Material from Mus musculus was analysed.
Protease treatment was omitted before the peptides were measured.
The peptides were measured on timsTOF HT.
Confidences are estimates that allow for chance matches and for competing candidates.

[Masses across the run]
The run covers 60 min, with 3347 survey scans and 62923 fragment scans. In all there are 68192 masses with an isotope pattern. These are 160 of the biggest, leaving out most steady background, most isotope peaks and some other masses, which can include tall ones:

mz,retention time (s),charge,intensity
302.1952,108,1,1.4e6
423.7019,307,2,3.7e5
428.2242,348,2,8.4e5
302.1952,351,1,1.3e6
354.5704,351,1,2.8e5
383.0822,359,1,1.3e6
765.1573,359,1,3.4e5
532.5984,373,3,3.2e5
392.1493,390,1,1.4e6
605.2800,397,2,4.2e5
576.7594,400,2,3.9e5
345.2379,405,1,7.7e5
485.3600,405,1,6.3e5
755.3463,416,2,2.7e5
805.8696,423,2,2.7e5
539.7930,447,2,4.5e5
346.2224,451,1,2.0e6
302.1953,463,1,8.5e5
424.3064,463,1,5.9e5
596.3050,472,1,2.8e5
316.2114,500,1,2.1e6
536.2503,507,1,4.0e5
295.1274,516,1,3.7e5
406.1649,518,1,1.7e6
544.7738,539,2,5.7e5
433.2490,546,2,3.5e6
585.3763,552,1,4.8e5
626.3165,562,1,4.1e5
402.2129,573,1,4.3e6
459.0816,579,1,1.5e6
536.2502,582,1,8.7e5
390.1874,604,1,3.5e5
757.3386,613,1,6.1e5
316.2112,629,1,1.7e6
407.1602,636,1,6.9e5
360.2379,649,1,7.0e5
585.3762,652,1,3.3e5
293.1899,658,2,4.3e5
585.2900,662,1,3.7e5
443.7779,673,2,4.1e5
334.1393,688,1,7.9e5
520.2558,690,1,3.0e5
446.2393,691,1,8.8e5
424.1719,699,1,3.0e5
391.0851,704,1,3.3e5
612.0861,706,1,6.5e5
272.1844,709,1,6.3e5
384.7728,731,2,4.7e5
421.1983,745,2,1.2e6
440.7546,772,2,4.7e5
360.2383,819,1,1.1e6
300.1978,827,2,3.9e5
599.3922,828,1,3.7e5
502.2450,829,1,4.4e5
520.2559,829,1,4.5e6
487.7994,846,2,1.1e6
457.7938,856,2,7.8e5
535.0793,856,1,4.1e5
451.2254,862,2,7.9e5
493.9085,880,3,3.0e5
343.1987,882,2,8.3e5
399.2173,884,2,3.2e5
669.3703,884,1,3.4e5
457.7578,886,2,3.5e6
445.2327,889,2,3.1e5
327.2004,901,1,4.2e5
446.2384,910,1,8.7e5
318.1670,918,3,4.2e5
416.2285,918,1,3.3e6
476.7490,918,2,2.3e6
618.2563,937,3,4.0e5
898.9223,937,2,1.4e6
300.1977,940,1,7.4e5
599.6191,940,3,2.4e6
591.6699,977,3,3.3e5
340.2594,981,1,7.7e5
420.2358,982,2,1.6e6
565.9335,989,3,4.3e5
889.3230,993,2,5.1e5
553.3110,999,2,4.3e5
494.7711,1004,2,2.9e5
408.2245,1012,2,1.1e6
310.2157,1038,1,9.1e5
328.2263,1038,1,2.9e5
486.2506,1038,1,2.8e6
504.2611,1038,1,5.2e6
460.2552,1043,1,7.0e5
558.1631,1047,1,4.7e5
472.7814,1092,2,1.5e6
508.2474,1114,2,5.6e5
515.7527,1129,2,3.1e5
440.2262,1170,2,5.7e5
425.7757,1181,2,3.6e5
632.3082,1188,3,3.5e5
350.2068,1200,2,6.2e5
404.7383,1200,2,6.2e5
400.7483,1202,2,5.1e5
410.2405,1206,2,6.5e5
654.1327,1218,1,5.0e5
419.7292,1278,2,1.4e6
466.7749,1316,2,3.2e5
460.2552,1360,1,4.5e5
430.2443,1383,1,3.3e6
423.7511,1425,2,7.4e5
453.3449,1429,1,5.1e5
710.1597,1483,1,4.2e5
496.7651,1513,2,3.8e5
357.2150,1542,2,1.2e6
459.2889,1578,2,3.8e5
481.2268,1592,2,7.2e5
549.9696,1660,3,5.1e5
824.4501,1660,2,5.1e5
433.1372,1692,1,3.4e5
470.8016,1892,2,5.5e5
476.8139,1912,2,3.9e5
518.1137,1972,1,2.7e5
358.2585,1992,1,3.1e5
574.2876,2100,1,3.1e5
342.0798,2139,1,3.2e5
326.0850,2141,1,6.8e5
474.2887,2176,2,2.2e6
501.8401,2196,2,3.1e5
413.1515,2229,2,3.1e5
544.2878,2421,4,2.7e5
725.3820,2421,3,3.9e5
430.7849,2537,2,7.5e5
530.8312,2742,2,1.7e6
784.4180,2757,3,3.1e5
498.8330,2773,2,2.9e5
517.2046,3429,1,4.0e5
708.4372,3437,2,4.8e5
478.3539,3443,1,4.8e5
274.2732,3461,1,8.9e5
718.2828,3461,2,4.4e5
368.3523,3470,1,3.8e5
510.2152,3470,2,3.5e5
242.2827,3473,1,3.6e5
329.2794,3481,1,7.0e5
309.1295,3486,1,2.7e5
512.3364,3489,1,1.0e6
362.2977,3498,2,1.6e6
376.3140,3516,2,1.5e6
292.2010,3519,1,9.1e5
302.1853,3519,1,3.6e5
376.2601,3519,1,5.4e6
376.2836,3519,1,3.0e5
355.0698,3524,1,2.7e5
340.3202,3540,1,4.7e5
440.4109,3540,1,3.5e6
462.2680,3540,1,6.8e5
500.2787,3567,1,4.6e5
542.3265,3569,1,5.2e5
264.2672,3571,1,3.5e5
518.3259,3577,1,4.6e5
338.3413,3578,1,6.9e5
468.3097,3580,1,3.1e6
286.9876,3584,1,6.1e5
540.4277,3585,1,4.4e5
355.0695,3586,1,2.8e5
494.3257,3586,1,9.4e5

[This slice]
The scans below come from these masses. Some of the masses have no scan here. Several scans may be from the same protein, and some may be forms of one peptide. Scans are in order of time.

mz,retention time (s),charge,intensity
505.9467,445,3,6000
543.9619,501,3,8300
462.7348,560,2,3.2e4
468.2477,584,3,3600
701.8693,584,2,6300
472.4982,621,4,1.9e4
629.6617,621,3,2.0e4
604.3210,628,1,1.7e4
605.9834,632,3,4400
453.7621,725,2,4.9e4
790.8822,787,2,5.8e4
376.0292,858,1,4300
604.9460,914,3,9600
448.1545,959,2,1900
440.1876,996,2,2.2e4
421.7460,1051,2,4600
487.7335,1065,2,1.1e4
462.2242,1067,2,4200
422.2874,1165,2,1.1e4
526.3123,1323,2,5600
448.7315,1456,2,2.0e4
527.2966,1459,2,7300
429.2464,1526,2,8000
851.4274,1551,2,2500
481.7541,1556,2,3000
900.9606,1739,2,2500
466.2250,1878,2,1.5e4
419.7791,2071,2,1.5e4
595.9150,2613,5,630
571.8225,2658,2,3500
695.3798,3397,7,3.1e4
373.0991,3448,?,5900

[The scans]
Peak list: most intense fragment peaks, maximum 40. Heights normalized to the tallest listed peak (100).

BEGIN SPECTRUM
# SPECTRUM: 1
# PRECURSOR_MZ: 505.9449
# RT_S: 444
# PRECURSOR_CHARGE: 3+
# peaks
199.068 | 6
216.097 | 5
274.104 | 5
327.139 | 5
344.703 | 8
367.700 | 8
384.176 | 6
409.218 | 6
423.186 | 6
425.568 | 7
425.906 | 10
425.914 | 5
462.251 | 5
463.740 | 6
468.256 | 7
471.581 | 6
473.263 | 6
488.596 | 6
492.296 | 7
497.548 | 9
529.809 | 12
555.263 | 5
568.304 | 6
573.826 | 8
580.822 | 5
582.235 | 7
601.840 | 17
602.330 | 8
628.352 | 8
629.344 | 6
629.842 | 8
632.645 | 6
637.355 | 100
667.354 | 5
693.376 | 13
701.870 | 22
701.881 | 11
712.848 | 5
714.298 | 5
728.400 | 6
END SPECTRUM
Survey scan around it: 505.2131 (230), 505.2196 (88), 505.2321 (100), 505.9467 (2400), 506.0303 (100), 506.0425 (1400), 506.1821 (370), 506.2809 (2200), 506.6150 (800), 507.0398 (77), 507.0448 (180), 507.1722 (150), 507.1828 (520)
Peak assignments: 409.218 y7 2+; 473.263 y8 2+ +K; 529.809 y9 2+ +L; 601.840 y11 2+ +GS; 637.355 y12 2+ +A; 701.870 y13 2+ +E; 468.256 y13 3+; 628.352 y12-H2O 2+; 216.097 internal AGS
Assignment: LEAGSLKETRANRA (fairly high, 90%)

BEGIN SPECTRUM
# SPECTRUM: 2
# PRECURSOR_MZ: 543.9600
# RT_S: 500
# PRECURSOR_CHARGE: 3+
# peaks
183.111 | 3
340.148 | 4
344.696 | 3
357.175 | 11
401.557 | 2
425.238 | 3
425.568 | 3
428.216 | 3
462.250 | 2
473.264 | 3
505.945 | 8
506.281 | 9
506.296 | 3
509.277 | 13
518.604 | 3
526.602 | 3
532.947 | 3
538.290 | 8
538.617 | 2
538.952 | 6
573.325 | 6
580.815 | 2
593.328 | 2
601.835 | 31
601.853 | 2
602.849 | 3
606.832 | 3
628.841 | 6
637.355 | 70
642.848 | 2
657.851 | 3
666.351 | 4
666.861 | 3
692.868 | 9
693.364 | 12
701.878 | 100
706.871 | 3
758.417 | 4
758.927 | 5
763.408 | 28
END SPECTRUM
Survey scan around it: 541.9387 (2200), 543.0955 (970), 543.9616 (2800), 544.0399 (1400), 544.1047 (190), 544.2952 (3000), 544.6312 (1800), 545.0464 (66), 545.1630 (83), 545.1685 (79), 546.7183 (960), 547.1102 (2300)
Compared with scan 1, the neutral mass is about 114.05 Da heavier. The peaks in common include that scan's y8 2+, y11 2+, y12 2+ and y13 2+.
Peak assignments: 344.696 y6 2+; 473.264 y8 2+ +KE; 573.325 y10 2+ +SL; 601.835 y11 2+ +G; 637.355 y12 2+ +A; 425.238 y12 3+; 701.878 y13 2+ +E; 758.417 y14 2+ +L; 505.945 y14 3+; 357.175 b3 +NLE; 428.216 b4 +A; 692.868 b13 2+; 593.328 y11-NH3 2+; 628.841 y12-NH3 2+; 693.364 y13-NH3 2+; 340.148 b3-NH3; 538.290 p-NH3 3+; 425.568 y12 3+ 13C; 506.281 y14 3+ 13C
Assignment: NLEAGSLKETRANRA (high, 99%)

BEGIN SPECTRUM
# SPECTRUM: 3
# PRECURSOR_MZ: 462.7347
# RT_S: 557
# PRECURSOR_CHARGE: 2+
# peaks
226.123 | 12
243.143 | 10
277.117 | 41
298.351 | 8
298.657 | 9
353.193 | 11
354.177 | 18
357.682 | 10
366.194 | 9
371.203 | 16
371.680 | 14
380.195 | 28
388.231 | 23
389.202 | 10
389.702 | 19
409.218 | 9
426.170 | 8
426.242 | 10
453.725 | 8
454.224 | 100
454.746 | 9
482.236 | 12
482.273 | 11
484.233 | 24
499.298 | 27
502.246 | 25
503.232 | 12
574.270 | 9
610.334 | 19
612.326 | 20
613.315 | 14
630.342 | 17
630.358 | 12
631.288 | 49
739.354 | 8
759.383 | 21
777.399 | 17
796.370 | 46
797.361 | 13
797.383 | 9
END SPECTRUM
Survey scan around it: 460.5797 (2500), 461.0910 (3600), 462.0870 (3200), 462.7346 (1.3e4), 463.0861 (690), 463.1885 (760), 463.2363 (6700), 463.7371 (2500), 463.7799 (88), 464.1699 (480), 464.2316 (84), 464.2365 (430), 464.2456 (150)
Peak assignments: 426.170 y3 +MEF; 739.354 y6 +ANK; 796.370 y7 +G; 371.203 b4; 499.298 b5 +K; 630.342 b6 +M; 759.383 b7 +E; 380.195 b7 2+; 277.117 y2-H2O; 353.193 b4-H2O; 354.177 b4-NH3; 482.273 b5-NH3; 612.326 b6-H2O; 613.315 b6-NH3; 371.680 b7-NH3 2+; 453.725 p-H2O 2+; 454.224 p-NH3 2+; 503.232 internal NKME
Assignment: KGANKMEF (high, 99%)

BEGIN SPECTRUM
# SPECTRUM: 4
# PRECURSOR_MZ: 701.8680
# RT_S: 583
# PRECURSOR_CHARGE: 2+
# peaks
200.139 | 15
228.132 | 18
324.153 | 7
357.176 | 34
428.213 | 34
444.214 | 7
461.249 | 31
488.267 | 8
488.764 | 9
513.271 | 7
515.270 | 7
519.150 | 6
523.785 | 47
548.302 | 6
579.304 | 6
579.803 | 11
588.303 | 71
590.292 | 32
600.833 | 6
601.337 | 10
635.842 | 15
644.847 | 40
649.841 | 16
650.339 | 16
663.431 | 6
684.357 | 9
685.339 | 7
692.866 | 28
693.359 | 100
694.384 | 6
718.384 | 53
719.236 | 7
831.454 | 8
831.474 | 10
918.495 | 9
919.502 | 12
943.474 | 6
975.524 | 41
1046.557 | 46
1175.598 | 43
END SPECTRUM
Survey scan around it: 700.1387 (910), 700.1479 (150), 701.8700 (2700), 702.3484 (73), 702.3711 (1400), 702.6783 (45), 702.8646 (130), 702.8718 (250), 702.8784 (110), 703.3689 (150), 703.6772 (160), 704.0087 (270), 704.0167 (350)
Against scan 2, the neutral mass is about 227.14 Da lighter. Recurring here: that scan's b3 and b4. Shifted by that mass, divided by the ion's charge: that scan's y11 2+ to 488.267 (y9 2+ here), y12 2+ to 523.785 (y10 2+ here), y13 2+ to 588.303 (y11 2+ here), y14 2+ to 644.847 (y12 2+ here).
Peak assignments: 461.249 y4; 590.292 y5 +E; 718.384 y6 +K; 831.474 y7 +L; 918.495 y8 +S; 975.524 y9 +G; 488.267 y9 2+; 1046.557 y10 +A; 523.785 y10 2+; 1175.598 y11 +E; 588.303 y11 2+; 644.847 y12 2+ +L; 228.132 b2 +NL; 357.176 b3 +E; 428.213 b4 +A; 685.339 b7 +GSL; 635.842 b12 2+; 444.214 y4-NH3; 515.270 y10-NH3 2+; 579.304 y11-H2O 2+; 513.271 b10-H2O 2+; 200.139 a2; 692.866 p-H2O 2+; 693.359 p-NH3 2+
Assignment: NLEAGSLKETRAN (high, 99%)

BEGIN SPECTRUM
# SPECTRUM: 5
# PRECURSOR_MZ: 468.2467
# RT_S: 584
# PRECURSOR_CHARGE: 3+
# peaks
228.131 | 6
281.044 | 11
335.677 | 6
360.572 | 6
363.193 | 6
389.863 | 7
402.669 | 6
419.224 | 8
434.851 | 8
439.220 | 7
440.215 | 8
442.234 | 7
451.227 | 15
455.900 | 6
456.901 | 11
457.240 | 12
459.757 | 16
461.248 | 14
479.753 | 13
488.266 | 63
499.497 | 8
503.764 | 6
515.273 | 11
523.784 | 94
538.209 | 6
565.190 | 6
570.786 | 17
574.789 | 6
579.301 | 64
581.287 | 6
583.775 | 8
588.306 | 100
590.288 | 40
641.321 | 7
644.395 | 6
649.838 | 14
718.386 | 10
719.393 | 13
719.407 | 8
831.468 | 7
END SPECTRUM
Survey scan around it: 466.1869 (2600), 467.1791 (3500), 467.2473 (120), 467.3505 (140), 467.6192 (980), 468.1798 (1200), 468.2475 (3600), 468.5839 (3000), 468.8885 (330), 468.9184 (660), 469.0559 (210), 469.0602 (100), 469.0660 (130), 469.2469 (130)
The same neutral mass as scan 4, in a different charge state and at about the same time. Shared peaks include scan 4's b2, y4, y5, y6, y7, y9 2+, y10 2+ and y11 2+.
Peak assignments: 461.248 y4; 590.288 y5 +E; 718.386 y6 +K; 831.468 y7 +L; 459.757 y8 2+ +S; 488.266 y9 2+ +G; 523.784 y10 2+ +A; 588.306 y11 2+ +E; 228.131 b2 +NL; 479.753 y9-NH3 2+; 515.273 y10-NH3 2+; 579.301 y11-H2O 2+
Assignment: NLEAGSLKETRAN (high, 99%)

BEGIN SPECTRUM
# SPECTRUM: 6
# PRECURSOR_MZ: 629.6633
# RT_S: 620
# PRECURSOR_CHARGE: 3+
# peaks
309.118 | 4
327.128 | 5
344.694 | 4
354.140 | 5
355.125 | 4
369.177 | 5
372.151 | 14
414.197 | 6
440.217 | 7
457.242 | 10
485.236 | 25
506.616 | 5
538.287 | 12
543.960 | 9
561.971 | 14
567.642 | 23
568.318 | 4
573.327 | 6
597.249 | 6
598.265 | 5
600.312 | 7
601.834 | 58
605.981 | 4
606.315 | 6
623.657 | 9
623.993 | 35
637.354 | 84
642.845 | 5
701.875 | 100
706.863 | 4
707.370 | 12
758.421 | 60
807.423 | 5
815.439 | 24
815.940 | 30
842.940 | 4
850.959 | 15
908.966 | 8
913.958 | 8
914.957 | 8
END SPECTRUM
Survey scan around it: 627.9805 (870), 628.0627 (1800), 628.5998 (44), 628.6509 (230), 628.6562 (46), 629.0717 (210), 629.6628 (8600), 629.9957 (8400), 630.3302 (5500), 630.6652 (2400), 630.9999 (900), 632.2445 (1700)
Against scan 2, this peptide measures about 257.11 Da heavier. Recurring here: scan 2's y6 2+, y10 2+, y11 2+, y12 2+, y13 2+ and y14 2+.
Peak assignments: 344.694 y6 2+; 573.327 y10 2+; 601.834 y11 2+ +G; 637.354 y12 2+ +A; 701.875 y13 2+ +E; 758.421 y14 2+ +L; 815.439 y15 2+ +N; 543.960 y15 3+; 850.959 y16 2+ +A; 567.642 y16 3+; 605.981 y17 3+ +D; 372.151 b4; 485.236 b5 +L; 354.140 b4-H2O; 355.125 b4-NH3; 597.249 b6-NH3; 457.242 a5; 623.657 p-H2O 3+; 623.993 p-NH3 3+; 414.197 internal DANL; 606.315 y17 3+ 13C; 815.940 y15 2+ 13C
Assignment: ADANLEAGSLKETRANRA (fairly high, 90%)

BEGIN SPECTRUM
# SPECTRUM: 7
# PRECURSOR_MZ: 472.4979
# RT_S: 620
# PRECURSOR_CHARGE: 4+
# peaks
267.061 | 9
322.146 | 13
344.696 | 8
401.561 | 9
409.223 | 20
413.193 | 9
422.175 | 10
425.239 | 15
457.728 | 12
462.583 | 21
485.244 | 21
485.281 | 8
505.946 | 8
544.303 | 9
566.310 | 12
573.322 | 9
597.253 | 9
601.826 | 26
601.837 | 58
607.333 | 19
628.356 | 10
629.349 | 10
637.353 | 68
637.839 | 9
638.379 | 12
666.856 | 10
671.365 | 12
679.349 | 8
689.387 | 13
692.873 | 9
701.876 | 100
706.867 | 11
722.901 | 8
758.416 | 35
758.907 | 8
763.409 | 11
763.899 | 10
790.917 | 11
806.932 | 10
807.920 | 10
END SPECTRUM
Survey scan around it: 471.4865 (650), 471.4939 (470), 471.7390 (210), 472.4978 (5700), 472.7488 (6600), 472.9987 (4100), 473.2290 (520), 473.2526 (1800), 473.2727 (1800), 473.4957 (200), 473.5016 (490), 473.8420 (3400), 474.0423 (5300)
The same neutral mass as scan 6, at another charge and at about the same time. Shared peaks include that scan's b5, y6 2+, y10 2+, y11 2+, y12 2+, y13 2+ and y14 2+.
Peak assignments: 344.696 y6 2+; 409.223 y7 2+ +E; 573.322 y10 2+ +SLK; 601.837 y11 2+ +G; 401.561 y11 3+; 637.353 y12 2+ +A; 425.239 y12 3+; 701.876 y13 2+ +E; 758.416 y14 2+ +L; 505.946 y14 3+; 485.244 b5; 671.365 y6-NH3; 628.356 y12-H2O 2+; 692.873 y13-H2O 2+; 806.932 y15-NH3 2+; 597.253 b6-NH3
Assignment: ADANLEAGSLKETRANRA (fairly high, 90%)

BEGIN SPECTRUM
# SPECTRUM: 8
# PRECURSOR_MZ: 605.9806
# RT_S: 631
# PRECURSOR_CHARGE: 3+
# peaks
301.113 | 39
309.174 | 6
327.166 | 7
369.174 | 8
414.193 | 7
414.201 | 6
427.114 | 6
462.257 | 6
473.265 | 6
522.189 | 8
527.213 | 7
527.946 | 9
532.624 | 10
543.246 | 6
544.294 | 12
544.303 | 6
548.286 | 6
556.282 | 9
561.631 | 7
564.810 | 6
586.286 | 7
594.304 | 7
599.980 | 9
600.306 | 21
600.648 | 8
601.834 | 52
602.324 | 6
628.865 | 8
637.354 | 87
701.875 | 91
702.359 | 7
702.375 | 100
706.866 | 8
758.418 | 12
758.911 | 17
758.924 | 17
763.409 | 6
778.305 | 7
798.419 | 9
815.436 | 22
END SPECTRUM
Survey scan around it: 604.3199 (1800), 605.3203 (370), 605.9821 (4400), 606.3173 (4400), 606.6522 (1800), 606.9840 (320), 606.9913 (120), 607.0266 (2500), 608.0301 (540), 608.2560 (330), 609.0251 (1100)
Compared with scan 7, this peptide measures about 71.04 Da lighter. Recurring here: that scan's y11 2+, y12 2+, y13 2+ and y14 2+. Shifted by that mass: that scan's b5 to 414.201 (b4 here).
Peak assignments: 473.265 y8 2+; 601.834 y11 2+ +GSL; 637.354 y12 2+ +A; 701.875 y13 2+ +E; 758.418 y14 2+ +L; 815.436 y15 2+ +N; 301.113 b3 +DAN; 414.201 b4 +L; 543.246 b5 +E; 564.810 y10-NH3 2+; 599.980 p-H2O 3+; 600.306 p-NH3 3+; 702.375 y13 2+ 13C; 758.924 y14 2+ 13C
Assignment: DANLEAGSLKETRANRA (fairly high, 90%)

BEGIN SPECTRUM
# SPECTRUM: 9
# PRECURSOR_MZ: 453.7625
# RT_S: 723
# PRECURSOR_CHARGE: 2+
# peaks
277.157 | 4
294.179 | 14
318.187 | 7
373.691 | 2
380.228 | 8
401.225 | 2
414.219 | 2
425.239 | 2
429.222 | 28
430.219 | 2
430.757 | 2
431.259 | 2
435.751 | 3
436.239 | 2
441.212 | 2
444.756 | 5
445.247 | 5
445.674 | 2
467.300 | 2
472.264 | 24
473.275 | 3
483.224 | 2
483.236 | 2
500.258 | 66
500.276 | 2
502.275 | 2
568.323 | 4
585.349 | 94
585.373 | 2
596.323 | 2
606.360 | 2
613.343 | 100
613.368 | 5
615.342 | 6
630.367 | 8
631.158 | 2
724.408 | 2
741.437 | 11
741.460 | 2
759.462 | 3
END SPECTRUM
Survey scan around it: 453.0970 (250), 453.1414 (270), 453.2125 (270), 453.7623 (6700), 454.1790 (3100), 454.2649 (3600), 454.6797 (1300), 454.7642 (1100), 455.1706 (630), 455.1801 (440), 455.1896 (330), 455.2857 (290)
Peak assignments: 294.179 y2 +KF; 606.360 y5 +QAL; 429.222 b4; 500.258 b5 +A; 613.343 b6 +L; 741.437 b7 +K; 277.157 y2-NH3; 483.236 b5-NH3; 596.323 b6-NH3; 724.408 b7-NH3; 401.225 a4; 472.264 a5; 585.349 a6; 444.756 p-H2O 2+; 445.247 p-NH3 2+
Assignment: RGSQALKF (high, 99%)

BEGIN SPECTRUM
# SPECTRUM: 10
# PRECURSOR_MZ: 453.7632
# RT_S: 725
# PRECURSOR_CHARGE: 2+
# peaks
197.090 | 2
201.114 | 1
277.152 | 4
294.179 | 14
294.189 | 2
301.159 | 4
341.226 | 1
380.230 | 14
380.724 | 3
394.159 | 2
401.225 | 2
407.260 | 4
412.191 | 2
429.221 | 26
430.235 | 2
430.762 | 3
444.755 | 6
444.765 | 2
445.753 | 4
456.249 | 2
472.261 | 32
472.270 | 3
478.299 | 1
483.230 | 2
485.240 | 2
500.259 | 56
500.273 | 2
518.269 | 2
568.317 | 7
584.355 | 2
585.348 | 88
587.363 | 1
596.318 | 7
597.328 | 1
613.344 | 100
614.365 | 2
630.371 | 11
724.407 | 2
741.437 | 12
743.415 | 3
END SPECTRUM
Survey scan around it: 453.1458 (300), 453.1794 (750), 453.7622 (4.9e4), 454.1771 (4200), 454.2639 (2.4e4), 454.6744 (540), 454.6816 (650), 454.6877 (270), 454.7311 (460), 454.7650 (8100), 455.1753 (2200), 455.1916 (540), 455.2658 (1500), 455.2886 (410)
Same precursor as scan 9 and at about the same time. Shared peaks include scan 9's b4, b5, b6, b7 and y2.
Peak assignments: 294.179 y2 +KF; 407.260 y3 +L; 478.299 y4 +A; 301.159 b3 +RGS; 429.221 b4 +Q; 500.259 b5 +A; 613.344 b6 +L; 741.437 b7 +K; 277.152 y2-NH3; 412.191 b4-NH3; 483.230 b5-NH3; 596.318 b6-NH3; 724.407 b7-NH3; 401.225 a4; 472.261 a5; 585.348 a6; 444.755 p-H2O 2+
Assignment: RGSQALKF (high, 99%)

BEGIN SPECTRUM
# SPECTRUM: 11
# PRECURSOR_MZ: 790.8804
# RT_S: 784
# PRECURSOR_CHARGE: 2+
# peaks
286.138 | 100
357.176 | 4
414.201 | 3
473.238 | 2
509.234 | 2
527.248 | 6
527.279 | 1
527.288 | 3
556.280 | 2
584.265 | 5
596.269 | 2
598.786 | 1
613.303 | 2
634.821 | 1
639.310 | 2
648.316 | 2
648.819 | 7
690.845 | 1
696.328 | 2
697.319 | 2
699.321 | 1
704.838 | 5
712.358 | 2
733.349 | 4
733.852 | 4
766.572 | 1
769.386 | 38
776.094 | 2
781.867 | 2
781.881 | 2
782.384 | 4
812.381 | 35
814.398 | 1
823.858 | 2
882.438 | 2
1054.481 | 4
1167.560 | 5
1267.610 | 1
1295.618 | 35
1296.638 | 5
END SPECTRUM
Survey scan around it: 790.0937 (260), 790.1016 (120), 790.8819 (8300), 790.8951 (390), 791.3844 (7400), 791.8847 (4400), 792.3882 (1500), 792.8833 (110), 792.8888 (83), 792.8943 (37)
Peak assignments: 882.438 y7; 1054.481 y9 +GD; 1167.560 y10 +I; 1295.618 y12 +AG; 648.316 y12 2+; 286.138 b3 +SPT; 357.176 b4 +A; 414.201 b5 +G; 527.279 b6 +I; 699.321 b8 +GD; 639.310 y12-H2O 2+; 781.881 p-H2O 2+; 782.384 p-H2O 2+ 13C
Assignment: SPTAGIGDEEHQQIV (fairly high, 90%)

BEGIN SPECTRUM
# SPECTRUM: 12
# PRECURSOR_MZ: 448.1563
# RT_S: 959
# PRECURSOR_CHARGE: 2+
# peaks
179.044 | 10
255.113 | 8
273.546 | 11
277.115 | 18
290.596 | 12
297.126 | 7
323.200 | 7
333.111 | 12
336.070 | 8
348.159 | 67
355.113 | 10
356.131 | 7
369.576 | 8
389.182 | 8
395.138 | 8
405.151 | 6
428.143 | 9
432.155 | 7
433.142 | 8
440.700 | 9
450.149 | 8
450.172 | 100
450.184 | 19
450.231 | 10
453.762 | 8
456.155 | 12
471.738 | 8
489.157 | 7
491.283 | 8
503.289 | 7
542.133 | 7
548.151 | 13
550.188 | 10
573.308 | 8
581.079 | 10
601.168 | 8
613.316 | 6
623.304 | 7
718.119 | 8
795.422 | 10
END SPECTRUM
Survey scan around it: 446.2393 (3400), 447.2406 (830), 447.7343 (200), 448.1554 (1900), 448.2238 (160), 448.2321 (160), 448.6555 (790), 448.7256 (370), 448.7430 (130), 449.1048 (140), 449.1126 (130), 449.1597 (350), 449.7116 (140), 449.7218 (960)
Peak assignments: nothing assigned
Assignment: unassigned

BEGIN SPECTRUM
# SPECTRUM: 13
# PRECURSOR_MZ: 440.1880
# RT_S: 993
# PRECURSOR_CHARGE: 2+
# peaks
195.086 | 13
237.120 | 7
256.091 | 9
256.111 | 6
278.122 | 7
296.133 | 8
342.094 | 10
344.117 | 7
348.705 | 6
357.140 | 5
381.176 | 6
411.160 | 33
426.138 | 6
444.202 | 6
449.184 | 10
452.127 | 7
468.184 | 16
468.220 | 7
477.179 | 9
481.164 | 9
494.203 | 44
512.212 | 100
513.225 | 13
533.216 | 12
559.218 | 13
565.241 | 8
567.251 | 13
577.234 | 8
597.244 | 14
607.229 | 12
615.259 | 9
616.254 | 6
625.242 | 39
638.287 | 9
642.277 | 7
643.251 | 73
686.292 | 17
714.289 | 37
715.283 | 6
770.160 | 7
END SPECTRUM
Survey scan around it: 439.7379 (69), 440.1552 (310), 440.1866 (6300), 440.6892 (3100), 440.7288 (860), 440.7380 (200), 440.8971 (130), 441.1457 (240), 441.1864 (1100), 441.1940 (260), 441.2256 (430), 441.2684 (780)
Peak assignments: 237.120 y2 +AF; 195.086 b2 +HG; 296.133 b3 +T; 411.160 b4 +D; 512.212 b5 +T; 643.251 b6 +M; 714.289 b7 +A; 278.122 b3-H2O; 494.203 b5-H2O; 625.242 b6-H2O; 686.292 a7
Assignment: HGTDTMAF (high, 99%)

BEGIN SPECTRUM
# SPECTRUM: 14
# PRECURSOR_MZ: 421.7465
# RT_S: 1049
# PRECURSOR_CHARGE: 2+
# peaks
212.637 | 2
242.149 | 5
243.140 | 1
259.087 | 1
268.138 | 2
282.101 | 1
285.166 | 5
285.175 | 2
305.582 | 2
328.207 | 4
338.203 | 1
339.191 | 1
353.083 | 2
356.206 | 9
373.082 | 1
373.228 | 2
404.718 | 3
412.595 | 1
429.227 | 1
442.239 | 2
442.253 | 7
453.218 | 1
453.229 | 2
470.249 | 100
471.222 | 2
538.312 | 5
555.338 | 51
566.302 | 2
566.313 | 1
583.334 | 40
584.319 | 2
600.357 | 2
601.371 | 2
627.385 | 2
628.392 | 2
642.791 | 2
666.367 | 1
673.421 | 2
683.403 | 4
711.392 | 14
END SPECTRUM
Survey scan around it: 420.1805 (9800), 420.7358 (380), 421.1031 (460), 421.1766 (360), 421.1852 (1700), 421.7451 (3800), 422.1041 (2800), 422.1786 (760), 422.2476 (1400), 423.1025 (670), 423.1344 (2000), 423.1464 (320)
Peak assignments: 285.166 b3 +RGA; 356.206 b4 +A; 470.249 b5 +N; 583.334 b6 +L; 711.392 b7 +Q; 242.149 y2-H2O; 453.218 b5-NH3; 566.302 b6-NH3; 442.253 a5; 555.338 a6; 683.403 a7
Assignment: RGAANLQL (high, 98%)

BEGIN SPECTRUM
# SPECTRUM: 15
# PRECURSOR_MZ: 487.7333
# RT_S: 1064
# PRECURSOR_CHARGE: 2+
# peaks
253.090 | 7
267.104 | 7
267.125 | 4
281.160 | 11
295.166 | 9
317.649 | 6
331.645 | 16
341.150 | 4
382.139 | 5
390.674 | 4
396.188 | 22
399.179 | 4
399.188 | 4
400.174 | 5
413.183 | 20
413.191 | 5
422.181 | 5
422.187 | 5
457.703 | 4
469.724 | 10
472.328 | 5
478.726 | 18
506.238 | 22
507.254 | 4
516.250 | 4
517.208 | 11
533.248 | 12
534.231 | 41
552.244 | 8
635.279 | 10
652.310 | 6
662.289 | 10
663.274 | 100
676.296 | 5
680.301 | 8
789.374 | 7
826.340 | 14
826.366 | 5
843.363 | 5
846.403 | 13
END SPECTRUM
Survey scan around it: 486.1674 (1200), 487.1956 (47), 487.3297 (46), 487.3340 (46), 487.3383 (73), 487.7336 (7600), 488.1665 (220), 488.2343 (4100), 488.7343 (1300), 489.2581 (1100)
Peak assignments: 295.166 y2 +YL; 676.296 y5 +DHE; 789.374 y6 +I; 846.403 y7 +G; 680.301 b6; 843.363 b7 +Y; 422.187 b7 2+; 281.160 b3-H2O; 396.188 b4-H2O; 533.248 b5-H2O; 534.231 b5-NH3; 267.125 b5-H2O 2+; 662.289 b6-H2O; 663.274 b6-NH3; 331.645 b6-H2O 2+; 826.340 b7-NH3; 413.183 b7-H2O 2+; 652.310 a6; 478.726 p-H2O 2+; 382.139 internal DHE
Assignment: QGIDHEYL (high, 99%)

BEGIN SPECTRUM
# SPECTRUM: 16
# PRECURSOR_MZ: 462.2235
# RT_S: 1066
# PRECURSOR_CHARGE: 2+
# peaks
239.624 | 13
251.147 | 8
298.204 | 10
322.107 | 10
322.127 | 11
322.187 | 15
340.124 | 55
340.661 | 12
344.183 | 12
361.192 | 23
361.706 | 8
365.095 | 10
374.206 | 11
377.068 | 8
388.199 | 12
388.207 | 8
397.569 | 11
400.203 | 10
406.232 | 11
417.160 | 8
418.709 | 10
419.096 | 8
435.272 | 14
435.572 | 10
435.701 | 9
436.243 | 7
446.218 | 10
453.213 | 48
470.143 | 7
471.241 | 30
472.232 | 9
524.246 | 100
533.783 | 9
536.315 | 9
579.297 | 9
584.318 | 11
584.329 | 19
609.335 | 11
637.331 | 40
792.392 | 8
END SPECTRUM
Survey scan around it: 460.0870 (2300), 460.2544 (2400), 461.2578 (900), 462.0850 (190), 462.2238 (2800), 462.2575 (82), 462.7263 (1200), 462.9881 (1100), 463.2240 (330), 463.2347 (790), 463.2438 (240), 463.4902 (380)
Peak assignments: 400.203 y3 +LHM; 471.241 y4 +A; 584.318 y5 +L; 361.192 y6 2+ +H; 418.709 y7 2+ +D; 340.124 b3 +SDH; 453.213 b4 +L; 524.246 b5 +A; 637.331 b6 +L; 609.335 a6; 322.187 internal HLA; 435.272 internal HLAL
Assignment: SDHLALHM (high, 99%)

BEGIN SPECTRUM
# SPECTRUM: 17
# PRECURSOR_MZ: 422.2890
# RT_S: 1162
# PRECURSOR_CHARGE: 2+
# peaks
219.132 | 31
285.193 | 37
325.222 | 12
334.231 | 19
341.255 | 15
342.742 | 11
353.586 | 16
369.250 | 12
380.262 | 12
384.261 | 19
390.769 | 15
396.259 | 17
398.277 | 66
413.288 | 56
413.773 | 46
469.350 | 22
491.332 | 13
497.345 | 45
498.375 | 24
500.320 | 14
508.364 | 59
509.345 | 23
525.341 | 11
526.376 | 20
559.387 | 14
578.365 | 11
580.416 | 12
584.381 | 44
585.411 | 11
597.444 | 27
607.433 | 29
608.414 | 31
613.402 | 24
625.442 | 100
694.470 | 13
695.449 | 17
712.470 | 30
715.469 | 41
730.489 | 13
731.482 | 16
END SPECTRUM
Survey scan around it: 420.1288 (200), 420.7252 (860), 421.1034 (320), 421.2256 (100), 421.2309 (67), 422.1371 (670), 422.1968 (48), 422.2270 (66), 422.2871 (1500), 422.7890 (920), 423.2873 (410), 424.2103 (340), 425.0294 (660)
Peak assignments: 219.132 y2 +SI; 559.387 y5 +KLV; 715.469 y7 +GV; 285.193 b3 +KGV; 413.288 b4 +K; 526.376 b5 +L; 625.442 b6 +V; 712.470 b7 +S; 396.259 b4-NH3; 508.364 b5-H2O; 509.345 b5-NH3; 607.433 b6-H2O; 608.414 b6-NH3; 694.470 b7-H2O; 695.449 b7-NH3; 498.375 a5; 597.444 a6; 413.773 p-NH3 2+; 341.255 internal VKL; 398.277 internal GVKL
Assignment: KGVKLVSI (fairly high, 95%)

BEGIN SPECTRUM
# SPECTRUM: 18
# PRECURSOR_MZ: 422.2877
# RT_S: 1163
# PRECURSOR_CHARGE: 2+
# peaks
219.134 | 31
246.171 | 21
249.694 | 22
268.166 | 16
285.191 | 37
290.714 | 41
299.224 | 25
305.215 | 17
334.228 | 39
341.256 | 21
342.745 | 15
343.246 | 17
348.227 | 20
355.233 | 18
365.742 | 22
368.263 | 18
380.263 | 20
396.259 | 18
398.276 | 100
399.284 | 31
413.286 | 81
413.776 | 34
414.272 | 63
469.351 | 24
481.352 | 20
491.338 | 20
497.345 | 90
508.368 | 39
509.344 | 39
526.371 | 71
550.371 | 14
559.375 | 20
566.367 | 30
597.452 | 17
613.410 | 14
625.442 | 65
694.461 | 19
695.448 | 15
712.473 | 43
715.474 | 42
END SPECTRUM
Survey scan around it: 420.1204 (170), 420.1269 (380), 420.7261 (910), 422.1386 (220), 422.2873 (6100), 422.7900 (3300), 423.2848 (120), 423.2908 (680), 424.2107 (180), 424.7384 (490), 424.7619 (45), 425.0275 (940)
Same precursor as scan 17 and at about the same time. The peaks in common include that scan's b3, b4, b5, b6, b7, y2, y5 and y7.
Peak assignments: 219.134 y2 +SI; 559.375 y5 +KLV; 715.474 y7 +GV; 285.191 b3 +KGV; 413.286 b4 +K; 526.371 b5 +L; 625.442 b6 +V; 712.473 b7 +S; 268.166 b3-NH3; 396.259 b4-NH3; 508.368 b5-H2O; 509.344 b5-NH3; 694.461 b7-H2O; 695.448 b7-NH3; 348.227 b7-NH3 2+; 413.776 p-NH3 2+; 341.256 internal VKL; 398.276 internal GVKL
Assignment: KGVKLVSI (fairly high, 90%)

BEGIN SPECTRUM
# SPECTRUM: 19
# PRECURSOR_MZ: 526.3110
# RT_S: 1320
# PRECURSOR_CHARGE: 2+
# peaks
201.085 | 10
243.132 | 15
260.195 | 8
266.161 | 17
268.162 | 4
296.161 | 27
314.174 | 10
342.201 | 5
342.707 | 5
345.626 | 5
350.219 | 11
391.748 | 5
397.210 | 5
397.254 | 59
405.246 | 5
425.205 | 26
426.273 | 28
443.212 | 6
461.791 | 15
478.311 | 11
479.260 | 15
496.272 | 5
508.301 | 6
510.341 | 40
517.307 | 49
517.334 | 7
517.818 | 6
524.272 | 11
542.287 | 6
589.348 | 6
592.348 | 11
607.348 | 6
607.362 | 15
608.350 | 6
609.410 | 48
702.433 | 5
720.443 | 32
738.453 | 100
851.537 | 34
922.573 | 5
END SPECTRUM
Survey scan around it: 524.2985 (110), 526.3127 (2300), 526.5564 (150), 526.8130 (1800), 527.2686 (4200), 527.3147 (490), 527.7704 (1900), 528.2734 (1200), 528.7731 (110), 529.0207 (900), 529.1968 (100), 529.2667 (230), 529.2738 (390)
Peak assignments: 260.195 y2 +KL; 397.254 y3 +H; 510.341 y4 +I; 609.410 y5 +V; 738.453 y6 +E; 851.537 y7 +I; 426.273 y7 2+; 922.573 y8 +A; 461.791 y8 2+; 201.085 b2 +EA; 314.174 b3 +I; 443.212 b4 +E; 542.287 b5 +V; 720.443 y6-H2O; 296.161 b3-H2O; 425.205 b4-H2O; 524.272 b5-H2O; 517.307 p-H2O 2+; 266.161 internal HK; 342.201 internal IEV; 350.219 internal VIH; 479.260 internal EVIH
Assignment: EAIEVIHKL (high, 99%)

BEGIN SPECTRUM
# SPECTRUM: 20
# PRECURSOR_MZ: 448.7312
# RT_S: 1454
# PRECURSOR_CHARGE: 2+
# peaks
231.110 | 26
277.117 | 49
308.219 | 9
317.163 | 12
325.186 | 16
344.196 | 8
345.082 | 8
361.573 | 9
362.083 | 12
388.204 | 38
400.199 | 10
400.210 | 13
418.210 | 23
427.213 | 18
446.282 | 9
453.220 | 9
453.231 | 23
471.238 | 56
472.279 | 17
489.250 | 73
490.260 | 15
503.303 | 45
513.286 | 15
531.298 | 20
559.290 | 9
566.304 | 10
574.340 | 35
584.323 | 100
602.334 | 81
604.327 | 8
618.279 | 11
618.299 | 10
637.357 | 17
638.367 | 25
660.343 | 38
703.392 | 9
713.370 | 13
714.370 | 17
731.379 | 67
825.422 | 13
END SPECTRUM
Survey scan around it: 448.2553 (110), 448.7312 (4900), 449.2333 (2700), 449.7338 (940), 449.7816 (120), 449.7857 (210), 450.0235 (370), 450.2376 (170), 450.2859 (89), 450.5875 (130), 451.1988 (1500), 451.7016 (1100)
Peak assignments: 637.357 y5; 825.422 y7 +GM; 388.204 b4; 489.250 b5 +T; 602.334 b6 +I; 731.379 b7 +E; 277.117 y2-H2O; 471.238 b5-H2O; 584.323 b6-H2O; 713.370 b7-H2O; 574.340 a6; 317.163 internal GMK; 418.210 internal GMKT; 472.279 internal KTIE
Assignment: AGMKTIEF (high, 99%)

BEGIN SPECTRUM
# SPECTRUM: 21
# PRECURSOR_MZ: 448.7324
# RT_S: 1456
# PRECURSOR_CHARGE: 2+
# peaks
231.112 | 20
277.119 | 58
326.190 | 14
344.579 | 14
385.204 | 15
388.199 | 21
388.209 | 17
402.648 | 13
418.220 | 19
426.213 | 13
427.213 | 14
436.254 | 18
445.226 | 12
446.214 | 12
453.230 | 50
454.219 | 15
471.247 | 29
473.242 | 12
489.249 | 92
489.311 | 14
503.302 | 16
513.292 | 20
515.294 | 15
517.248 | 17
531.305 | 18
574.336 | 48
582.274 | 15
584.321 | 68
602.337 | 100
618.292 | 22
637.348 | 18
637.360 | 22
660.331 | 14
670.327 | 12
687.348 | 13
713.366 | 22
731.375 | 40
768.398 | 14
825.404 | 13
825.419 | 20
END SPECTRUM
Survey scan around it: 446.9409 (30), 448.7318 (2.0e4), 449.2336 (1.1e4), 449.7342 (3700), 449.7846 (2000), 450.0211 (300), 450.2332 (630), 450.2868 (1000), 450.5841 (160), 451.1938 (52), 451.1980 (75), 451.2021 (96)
The same precursor as scan 20 and at about the same time. Shared peaks include that scan's b4, b5, b6, b7, y5 and y7.
Peak assignments: 637.360 y5; 768.398 y6 +M; 825.419 y7 +G; 388.199 b4; 489.249 b5 +T; 602.337 b6 +I; 731.375 b7 +E; 277.119 y2-H2O; 584.321 b6-H2O; 713.366 b7-H2O; 574.336 a6
Assignment: AGMKTIEF (high, 99%)

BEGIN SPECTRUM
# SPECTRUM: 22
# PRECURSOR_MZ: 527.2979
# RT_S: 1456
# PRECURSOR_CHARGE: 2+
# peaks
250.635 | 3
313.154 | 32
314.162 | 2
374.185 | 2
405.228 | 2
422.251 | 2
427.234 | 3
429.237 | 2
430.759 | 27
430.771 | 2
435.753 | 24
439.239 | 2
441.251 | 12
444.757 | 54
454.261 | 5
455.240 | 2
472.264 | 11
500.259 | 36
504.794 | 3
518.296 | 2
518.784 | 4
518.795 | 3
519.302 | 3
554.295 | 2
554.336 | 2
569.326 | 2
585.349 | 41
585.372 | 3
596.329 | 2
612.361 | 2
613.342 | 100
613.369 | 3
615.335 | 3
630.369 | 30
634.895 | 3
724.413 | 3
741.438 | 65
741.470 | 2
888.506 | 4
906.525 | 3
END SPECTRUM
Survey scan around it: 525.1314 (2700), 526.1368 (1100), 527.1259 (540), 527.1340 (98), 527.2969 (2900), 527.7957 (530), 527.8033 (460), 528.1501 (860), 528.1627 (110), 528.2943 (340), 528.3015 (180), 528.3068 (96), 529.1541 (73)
Relative to scan 10, this peptide measures about 147.07 Da heavier. Recurring here: that scan's b5, b6 and b7. Moved by the same mass: scan 10's y2 to 441.251 (y3 here), y3 to 554.336 (y4 here).
Peak assignments: 313.154 y2 +FF; 441.251 y3 +K; 554.336 y4 +L; 500.259 b5; 250.635 b5 2+; 613.342 b6 +L; 741.438 b7 +K; 888.506 b8 +F; 444.757 b8 2+; 724.413 b7-NH3; 435.753 b8-H2O 2+; 472.264 a5; 585.349 a6; 518.296 p-H2O 2+; 518.784 p-NH3 2+
Assignment: RGSQALKFF (high, 99%)

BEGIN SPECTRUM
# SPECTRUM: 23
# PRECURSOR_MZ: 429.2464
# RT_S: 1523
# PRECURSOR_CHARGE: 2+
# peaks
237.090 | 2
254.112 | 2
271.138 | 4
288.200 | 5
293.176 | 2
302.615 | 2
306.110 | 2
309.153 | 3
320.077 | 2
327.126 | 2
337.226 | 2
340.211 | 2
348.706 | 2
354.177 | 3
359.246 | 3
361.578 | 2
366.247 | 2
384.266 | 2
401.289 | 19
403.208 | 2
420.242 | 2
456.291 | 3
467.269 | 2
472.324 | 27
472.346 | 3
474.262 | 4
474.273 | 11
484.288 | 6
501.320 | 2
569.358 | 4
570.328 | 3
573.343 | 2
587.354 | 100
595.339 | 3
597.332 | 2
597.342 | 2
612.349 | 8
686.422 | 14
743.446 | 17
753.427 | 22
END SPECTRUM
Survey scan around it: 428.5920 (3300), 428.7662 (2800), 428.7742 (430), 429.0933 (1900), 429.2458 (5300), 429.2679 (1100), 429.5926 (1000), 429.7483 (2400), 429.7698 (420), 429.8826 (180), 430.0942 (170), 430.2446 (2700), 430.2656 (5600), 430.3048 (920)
Peak assignments: 288.200 y2 +RL; 401.289 y3 +L; 472.324 y4 +A; 587.354 y5 +D; 686.422 y6 +V; 743.446 y7 +G; 271.138 b3 +NGV; 384.266 y3-NH3; 570.328 y5-NH3; 254.112 b3-NH3; 420.242 p-H2O 2+
Assignment: NGVDALRL (high, 99%)

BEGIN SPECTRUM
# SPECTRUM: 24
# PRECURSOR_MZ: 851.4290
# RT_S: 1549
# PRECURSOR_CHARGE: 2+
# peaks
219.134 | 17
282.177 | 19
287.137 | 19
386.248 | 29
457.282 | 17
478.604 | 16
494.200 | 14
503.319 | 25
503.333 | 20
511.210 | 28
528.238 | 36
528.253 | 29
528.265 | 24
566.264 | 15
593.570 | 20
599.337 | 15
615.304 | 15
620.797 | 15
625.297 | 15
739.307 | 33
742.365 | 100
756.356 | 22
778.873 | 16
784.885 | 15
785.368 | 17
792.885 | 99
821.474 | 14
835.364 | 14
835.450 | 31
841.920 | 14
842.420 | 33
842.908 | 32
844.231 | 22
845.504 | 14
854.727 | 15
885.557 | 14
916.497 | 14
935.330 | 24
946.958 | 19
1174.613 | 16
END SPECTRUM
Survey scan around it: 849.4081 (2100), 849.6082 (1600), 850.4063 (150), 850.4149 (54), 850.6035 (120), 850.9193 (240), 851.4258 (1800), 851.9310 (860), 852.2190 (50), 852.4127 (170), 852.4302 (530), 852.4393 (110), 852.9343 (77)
Peak assignments: 219.134 y2 +TV; 503.319 y5 +GKV; 1174.613 y11; 528.238 b5; 625.297 b6 +P; 742.365 b14 2+; 792.885 b15 2+ +T; 511.210 b5-NH3; 739.307 b7-NH3; 842.420 p-H2O 2+; 842.908 p-NH3 2+
Assignment: IGDQNPMLNSEGKVTV (fairly high, 90%)

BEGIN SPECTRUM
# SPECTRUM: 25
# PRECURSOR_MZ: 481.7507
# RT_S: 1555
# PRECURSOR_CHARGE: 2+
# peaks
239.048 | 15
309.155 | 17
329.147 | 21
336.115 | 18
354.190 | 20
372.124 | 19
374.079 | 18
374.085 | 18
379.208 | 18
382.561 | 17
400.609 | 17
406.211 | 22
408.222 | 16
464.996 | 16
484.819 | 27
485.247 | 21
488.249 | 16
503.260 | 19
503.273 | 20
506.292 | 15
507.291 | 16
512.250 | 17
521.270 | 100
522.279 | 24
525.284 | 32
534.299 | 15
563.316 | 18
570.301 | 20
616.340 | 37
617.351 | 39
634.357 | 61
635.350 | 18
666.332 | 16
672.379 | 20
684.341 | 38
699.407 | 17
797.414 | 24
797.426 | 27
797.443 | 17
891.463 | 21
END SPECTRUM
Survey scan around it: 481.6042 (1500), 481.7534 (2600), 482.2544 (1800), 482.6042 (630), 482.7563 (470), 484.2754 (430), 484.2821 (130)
Peak assignments: 329.147 y2 +YF; 891.463 y7; 521.270 b5; 634.357 b6 +I; 797.414 b7 +Y; 503.260 b5-H2O; 616.340 b6-H2O; 506.292 internal YKTI
Assignment: AGYKTIYF (fairly high, 95%)

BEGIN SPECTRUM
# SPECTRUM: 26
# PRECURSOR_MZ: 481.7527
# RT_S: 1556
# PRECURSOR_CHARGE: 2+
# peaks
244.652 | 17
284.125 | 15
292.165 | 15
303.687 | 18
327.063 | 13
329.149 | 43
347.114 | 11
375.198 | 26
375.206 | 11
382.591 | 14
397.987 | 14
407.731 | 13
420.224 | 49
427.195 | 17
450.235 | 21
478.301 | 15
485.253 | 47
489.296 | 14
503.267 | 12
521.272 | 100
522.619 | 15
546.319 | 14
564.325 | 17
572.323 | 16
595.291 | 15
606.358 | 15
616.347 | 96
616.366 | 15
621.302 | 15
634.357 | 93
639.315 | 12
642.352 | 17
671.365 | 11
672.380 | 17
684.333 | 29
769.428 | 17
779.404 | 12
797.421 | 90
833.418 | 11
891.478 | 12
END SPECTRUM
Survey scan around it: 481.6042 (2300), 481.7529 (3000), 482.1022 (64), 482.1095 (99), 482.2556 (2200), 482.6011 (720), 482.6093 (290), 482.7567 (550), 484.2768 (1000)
The same precursor as scan 25 and at about the same time. Shared peaks include scan 25's b5, b6, b7 and y2.
Peak assignments: 329.149 y2 +YF; 420.224 b4; 521.272 b5 +T; 634.357 b6 +I; 797.421 b7 +Y; 503.267 b5-H2O; 616.347 b6-H2O; 779.404 b7-H2O; 606.358 a6; 769.428 a7; 292.165 internal YK; 450.235 internal GYKT
Assignment: AGYKTIYF (high, 99%)

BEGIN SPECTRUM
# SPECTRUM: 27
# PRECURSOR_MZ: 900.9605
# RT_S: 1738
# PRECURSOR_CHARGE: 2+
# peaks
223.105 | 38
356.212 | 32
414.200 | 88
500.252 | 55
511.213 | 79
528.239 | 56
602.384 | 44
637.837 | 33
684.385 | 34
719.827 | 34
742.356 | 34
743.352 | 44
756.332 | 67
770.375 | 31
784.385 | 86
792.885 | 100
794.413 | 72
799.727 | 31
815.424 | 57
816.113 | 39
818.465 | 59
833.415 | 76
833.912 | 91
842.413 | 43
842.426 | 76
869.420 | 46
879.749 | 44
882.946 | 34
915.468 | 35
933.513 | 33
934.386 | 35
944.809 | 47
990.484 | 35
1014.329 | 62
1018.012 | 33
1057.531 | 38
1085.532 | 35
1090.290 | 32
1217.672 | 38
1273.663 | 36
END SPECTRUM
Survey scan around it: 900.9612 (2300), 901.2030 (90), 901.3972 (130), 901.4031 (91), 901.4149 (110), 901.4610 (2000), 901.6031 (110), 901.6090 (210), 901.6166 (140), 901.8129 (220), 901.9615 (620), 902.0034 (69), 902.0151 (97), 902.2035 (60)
Relative to scan 24, the neutral mass is about 99.06 Da heavier. The peaks in common include scan 24's b5, b14 2+ and b15 2+. Shifted by that mass: that scan's y5 to 602.384 (y6 here), y11 to 1273.663 (y12 here).
Peak assignments: 602.384 y6; 818.465 y8 +SE; 1273.663 y12; 414.200 b4; 528.239 b5 +N; 756.332 b7 +PM; 869.420 b8 +L; 742.356 b14 2+; 792.885 b15 2+ +T; 842.426 b16 2+ +V; 915.468 y9-NH3; 511.213 b5-NH3; 784.385 b15-NH3 2+; 833.415 b16-H2O 2+; 833.912 b16-NH3 2+
Assignment: IGDQNPMLNSEGKVTVV (high, 99%)

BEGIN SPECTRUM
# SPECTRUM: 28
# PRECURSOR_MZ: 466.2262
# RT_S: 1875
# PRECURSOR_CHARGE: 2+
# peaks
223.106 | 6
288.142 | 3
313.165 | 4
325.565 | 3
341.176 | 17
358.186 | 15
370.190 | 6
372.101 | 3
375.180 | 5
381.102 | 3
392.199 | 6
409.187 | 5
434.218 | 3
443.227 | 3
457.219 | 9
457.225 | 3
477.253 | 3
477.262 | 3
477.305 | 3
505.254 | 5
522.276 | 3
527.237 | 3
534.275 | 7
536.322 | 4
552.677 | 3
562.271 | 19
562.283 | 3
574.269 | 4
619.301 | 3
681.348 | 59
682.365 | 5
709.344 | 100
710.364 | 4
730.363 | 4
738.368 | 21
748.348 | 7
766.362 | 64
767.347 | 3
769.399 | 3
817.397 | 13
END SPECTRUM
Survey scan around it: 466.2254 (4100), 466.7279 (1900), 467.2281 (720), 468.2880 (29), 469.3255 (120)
Peak assignments: 223.106 y2 +GF; 574.269 y5 +FGF; 730.363 y6 +R; 817.397 y7 +S; 358.186 b4; 505.254 b5 +F; 562.271 b6 +G; 709.344 b7 +F; 766.362 b8 +G; 409.187 y4-H2O; 748.348 b8-H2O; 477.253 a5; 534.275 a6; 681.348 a7; 738.368 a8; 457.219 p-H2O 2+
Assignment: GGSRFGFGF (high, 99%)

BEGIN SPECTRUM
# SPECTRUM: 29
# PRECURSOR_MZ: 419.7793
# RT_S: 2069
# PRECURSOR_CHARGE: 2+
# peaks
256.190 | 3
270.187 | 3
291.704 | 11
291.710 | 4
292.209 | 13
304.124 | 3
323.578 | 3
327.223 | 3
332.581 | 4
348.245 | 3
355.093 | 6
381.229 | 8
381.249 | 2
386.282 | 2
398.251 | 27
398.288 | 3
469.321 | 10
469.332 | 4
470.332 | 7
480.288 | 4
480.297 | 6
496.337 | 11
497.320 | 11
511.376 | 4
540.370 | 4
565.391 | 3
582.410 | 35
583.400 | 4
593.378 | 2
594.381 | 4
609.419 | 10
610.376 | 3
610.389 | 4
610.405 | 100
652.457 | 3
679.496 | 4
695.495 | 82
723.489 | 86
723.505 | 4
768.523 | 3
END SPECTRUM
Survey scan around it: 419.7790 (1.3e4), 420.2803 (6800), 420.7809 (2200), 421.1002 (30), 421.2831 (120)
Peak assignments: 398.251 b4; 497.320 b5 +V; 610.405 b6 +L; 723.489 b7 +L; 381.229 b4-NH3; 480.297 b5-NH3; 593.378 b6-NH3; 469.321 a5; 582.410 a6; 695.495 a7
Assignment: AGLRVLLP (fairly high, 85%) or RQLIVLP (very low, 5%)

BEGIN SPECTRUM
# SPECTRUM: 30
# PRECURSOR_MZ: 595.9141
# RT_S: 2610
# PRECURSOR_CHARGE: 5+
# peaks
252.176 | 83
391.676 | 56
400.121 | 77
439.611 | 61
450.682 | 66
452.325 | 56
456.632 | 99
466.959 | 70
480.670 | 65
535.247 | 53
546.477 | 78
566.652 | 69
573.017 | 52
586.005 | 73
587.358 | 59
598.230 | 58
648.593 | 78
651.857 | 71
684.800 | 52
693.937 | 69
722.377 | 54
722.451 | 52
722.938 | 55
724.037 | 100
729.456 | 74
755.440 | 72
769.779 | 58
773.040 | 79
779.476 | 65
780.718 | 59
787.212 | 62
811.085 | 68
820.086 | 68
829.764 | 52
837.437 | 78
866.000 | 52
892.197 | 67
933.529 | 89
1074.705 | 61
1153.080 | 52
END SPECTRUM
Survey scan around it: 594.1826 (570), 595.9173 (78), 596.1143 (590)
Peak assignments: nothing assigned
Assignment: no peptide assigned

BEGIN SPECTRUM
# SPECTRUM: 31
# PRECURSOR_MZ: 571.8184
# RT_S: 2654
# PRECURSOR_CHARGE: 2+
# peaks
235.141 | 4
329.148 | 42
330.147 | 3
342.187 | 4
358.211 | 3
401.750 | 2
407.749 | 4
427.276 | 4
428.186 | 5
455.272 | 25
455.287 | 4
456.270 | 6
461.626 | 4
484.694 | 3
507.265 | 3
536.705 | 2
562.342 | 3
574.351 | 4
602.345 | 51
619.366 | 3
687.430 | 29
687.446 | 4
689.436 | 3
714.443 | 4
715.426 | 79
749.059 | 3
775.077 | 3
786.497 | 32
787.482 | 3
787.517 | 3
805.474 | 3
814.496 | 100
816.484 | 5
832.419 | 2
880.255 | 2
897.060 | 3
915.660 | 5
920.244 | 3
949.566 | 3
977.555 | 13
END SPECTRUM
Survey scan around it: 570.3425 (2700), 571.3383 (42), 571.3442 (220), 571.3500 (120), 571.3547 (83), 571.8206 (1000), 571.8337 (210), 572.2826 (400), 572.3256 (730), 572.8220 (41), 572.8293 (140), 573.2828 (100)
Peak assignments: 329.148 y2 +YF; 342.187 b3 +RGQ; 455.272 b4 +I; 602.345 b5 +F; 715.426 b6 +I; 358.211 b6 2+; 814.496 b7 +V; 407.749 b7 2+; 977.555 b8 +Y; 427.276 a4; 687.430 a6; 786.497 a7; 949.566 a8
Assignment: RGQIFIVYF (high, 99%)

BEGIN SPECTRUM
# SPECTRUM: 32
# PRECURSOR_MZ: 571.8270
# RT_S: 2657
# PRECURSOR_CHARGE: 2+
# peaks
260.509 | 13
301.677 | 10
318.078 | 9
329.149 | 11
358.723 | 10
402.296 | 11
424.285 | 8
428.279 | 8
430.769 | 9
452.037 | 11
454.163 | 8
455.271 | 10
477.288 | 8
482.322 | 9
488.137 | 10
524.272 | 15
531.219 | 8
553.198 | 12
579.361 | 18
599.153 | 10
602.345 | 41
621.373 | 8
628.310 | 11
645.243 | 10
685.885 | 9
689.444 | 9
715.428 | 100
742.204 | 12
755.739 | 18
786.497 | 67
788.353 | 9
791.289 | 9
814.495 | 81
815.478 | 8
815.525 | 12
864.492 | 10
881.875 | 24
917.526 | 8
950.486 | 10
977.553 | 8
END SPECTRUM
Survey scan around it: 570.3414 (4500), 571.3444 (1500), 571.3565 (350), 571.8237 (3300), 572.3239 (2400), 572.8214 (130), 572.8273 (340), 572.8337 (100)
The same precursor as scan 31 and at about the same time. Shared peaks include that scan's b4, b5, b6, b7, b8 and y2.
Peak assignments: 329.149 y2 +YF; 455.271 b4; 602.345 b5 +F; 301.677 b5 2+; 715.428 b6 +I; 814.495 b7 +V; 977.553 b8 +Y; 786.497 a7
Assignment: RGQIFIVYF (fairly high, 90%)

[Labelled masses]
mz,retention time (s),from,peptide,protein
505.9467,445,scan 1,LEAGSLKETRANRA,Fbn1
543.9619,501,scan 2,NLEAGSLKETRANRA,Fbn1
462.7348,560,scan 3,KGANKMEF,Uroc1
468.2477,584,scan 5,NLEAGSLKETRAN,Fbn1
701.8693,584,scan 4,NLEAGSLKETRAN,Fbn1
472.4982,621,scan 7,ADANLEAGSLKETRANRA,Fbn1
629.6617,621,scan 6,ADANLEAGSLKETRANRA,Fbn1
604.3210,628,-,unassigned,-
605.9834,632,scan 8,DANLEAGSLKETRANRA,Fbn1
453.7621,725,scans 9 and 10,RGSQALKF,Trip12
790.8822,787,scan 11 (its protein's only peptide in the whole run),SPTAGIGDEEHQQIV,Insyn2a (rests on one peptide)
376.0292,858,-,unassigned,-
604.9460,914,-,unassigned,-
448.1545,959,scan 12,unassigned,-
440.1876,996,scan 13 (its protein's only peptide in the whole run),HGTDTMAF,Aspg (rests on one peptide)
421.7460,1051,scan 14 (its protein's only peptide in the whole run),RGAANLQL,Dcaf11 (rests on one peptide)
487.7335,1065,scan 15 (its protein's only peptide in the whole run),QGIDHEYL,Pipox (rests on one peptide)
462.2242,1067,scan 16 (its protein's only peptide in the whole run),SDHLALHM,Klf1 (or a close relative) (rests on one peptide)
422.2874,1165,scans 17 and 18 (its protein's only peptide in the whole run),KGVKLVSI,Actn4 (or a close relative) (rests on one peptide)
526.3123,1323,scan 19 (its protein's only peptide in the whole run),EAIEVIHKL,Ncf1 (rests on one peptide)
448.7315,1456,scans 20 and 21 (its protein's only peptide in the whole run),AGMKTIEF,Lrp4 (rests on one peptide)
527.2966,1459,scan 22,RGSQALKFF,Trip12
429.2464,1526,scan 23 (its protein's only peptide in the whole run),NGVDALRL,Naa30 (rests on one peptide)
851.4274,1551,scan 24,IGDQNPMLNSEGKVTV,Selenop
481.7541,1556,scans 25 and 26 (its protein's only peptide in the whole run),AGYKTIYF,Pmm2 (rests on one peptide)
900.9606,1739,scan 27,IGDQNPMLNSEGKVTVV,Selenop
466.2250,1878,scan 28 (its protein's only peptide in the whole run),GGSRFGFGF,Akap8l (rests on one peptide)
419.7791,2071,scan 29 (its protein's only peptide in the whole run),AGLRVLLP,Bri3bp (rests on one peptide)
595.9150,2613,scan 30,unassigned,-
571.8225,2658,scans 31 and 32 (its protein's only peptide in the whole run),RGQIFIVYF,Ggcx (rests on one peptide)
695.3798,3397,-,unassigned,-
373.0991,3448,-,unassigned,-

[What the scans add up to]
- Scans 1, 2, 4, 5, 6, 7 and 8: 5 peptides of Fibrillin-1 (Fbn1, Q61554). These scans cover residues 25-42 of its 2873 residues.
- Scans 9, 10 and 22: 2 peptides of E3 ubiquitin-protein ligase TRIP12 (Trip12, G5E870). These scans cover residues 1286-1294 of its 2025 residues.
- Scans 24 and 27: 2 peptides of Selenoprotein P (Selenop, P70274). These scans cover residues 36-52 of its 380 residues.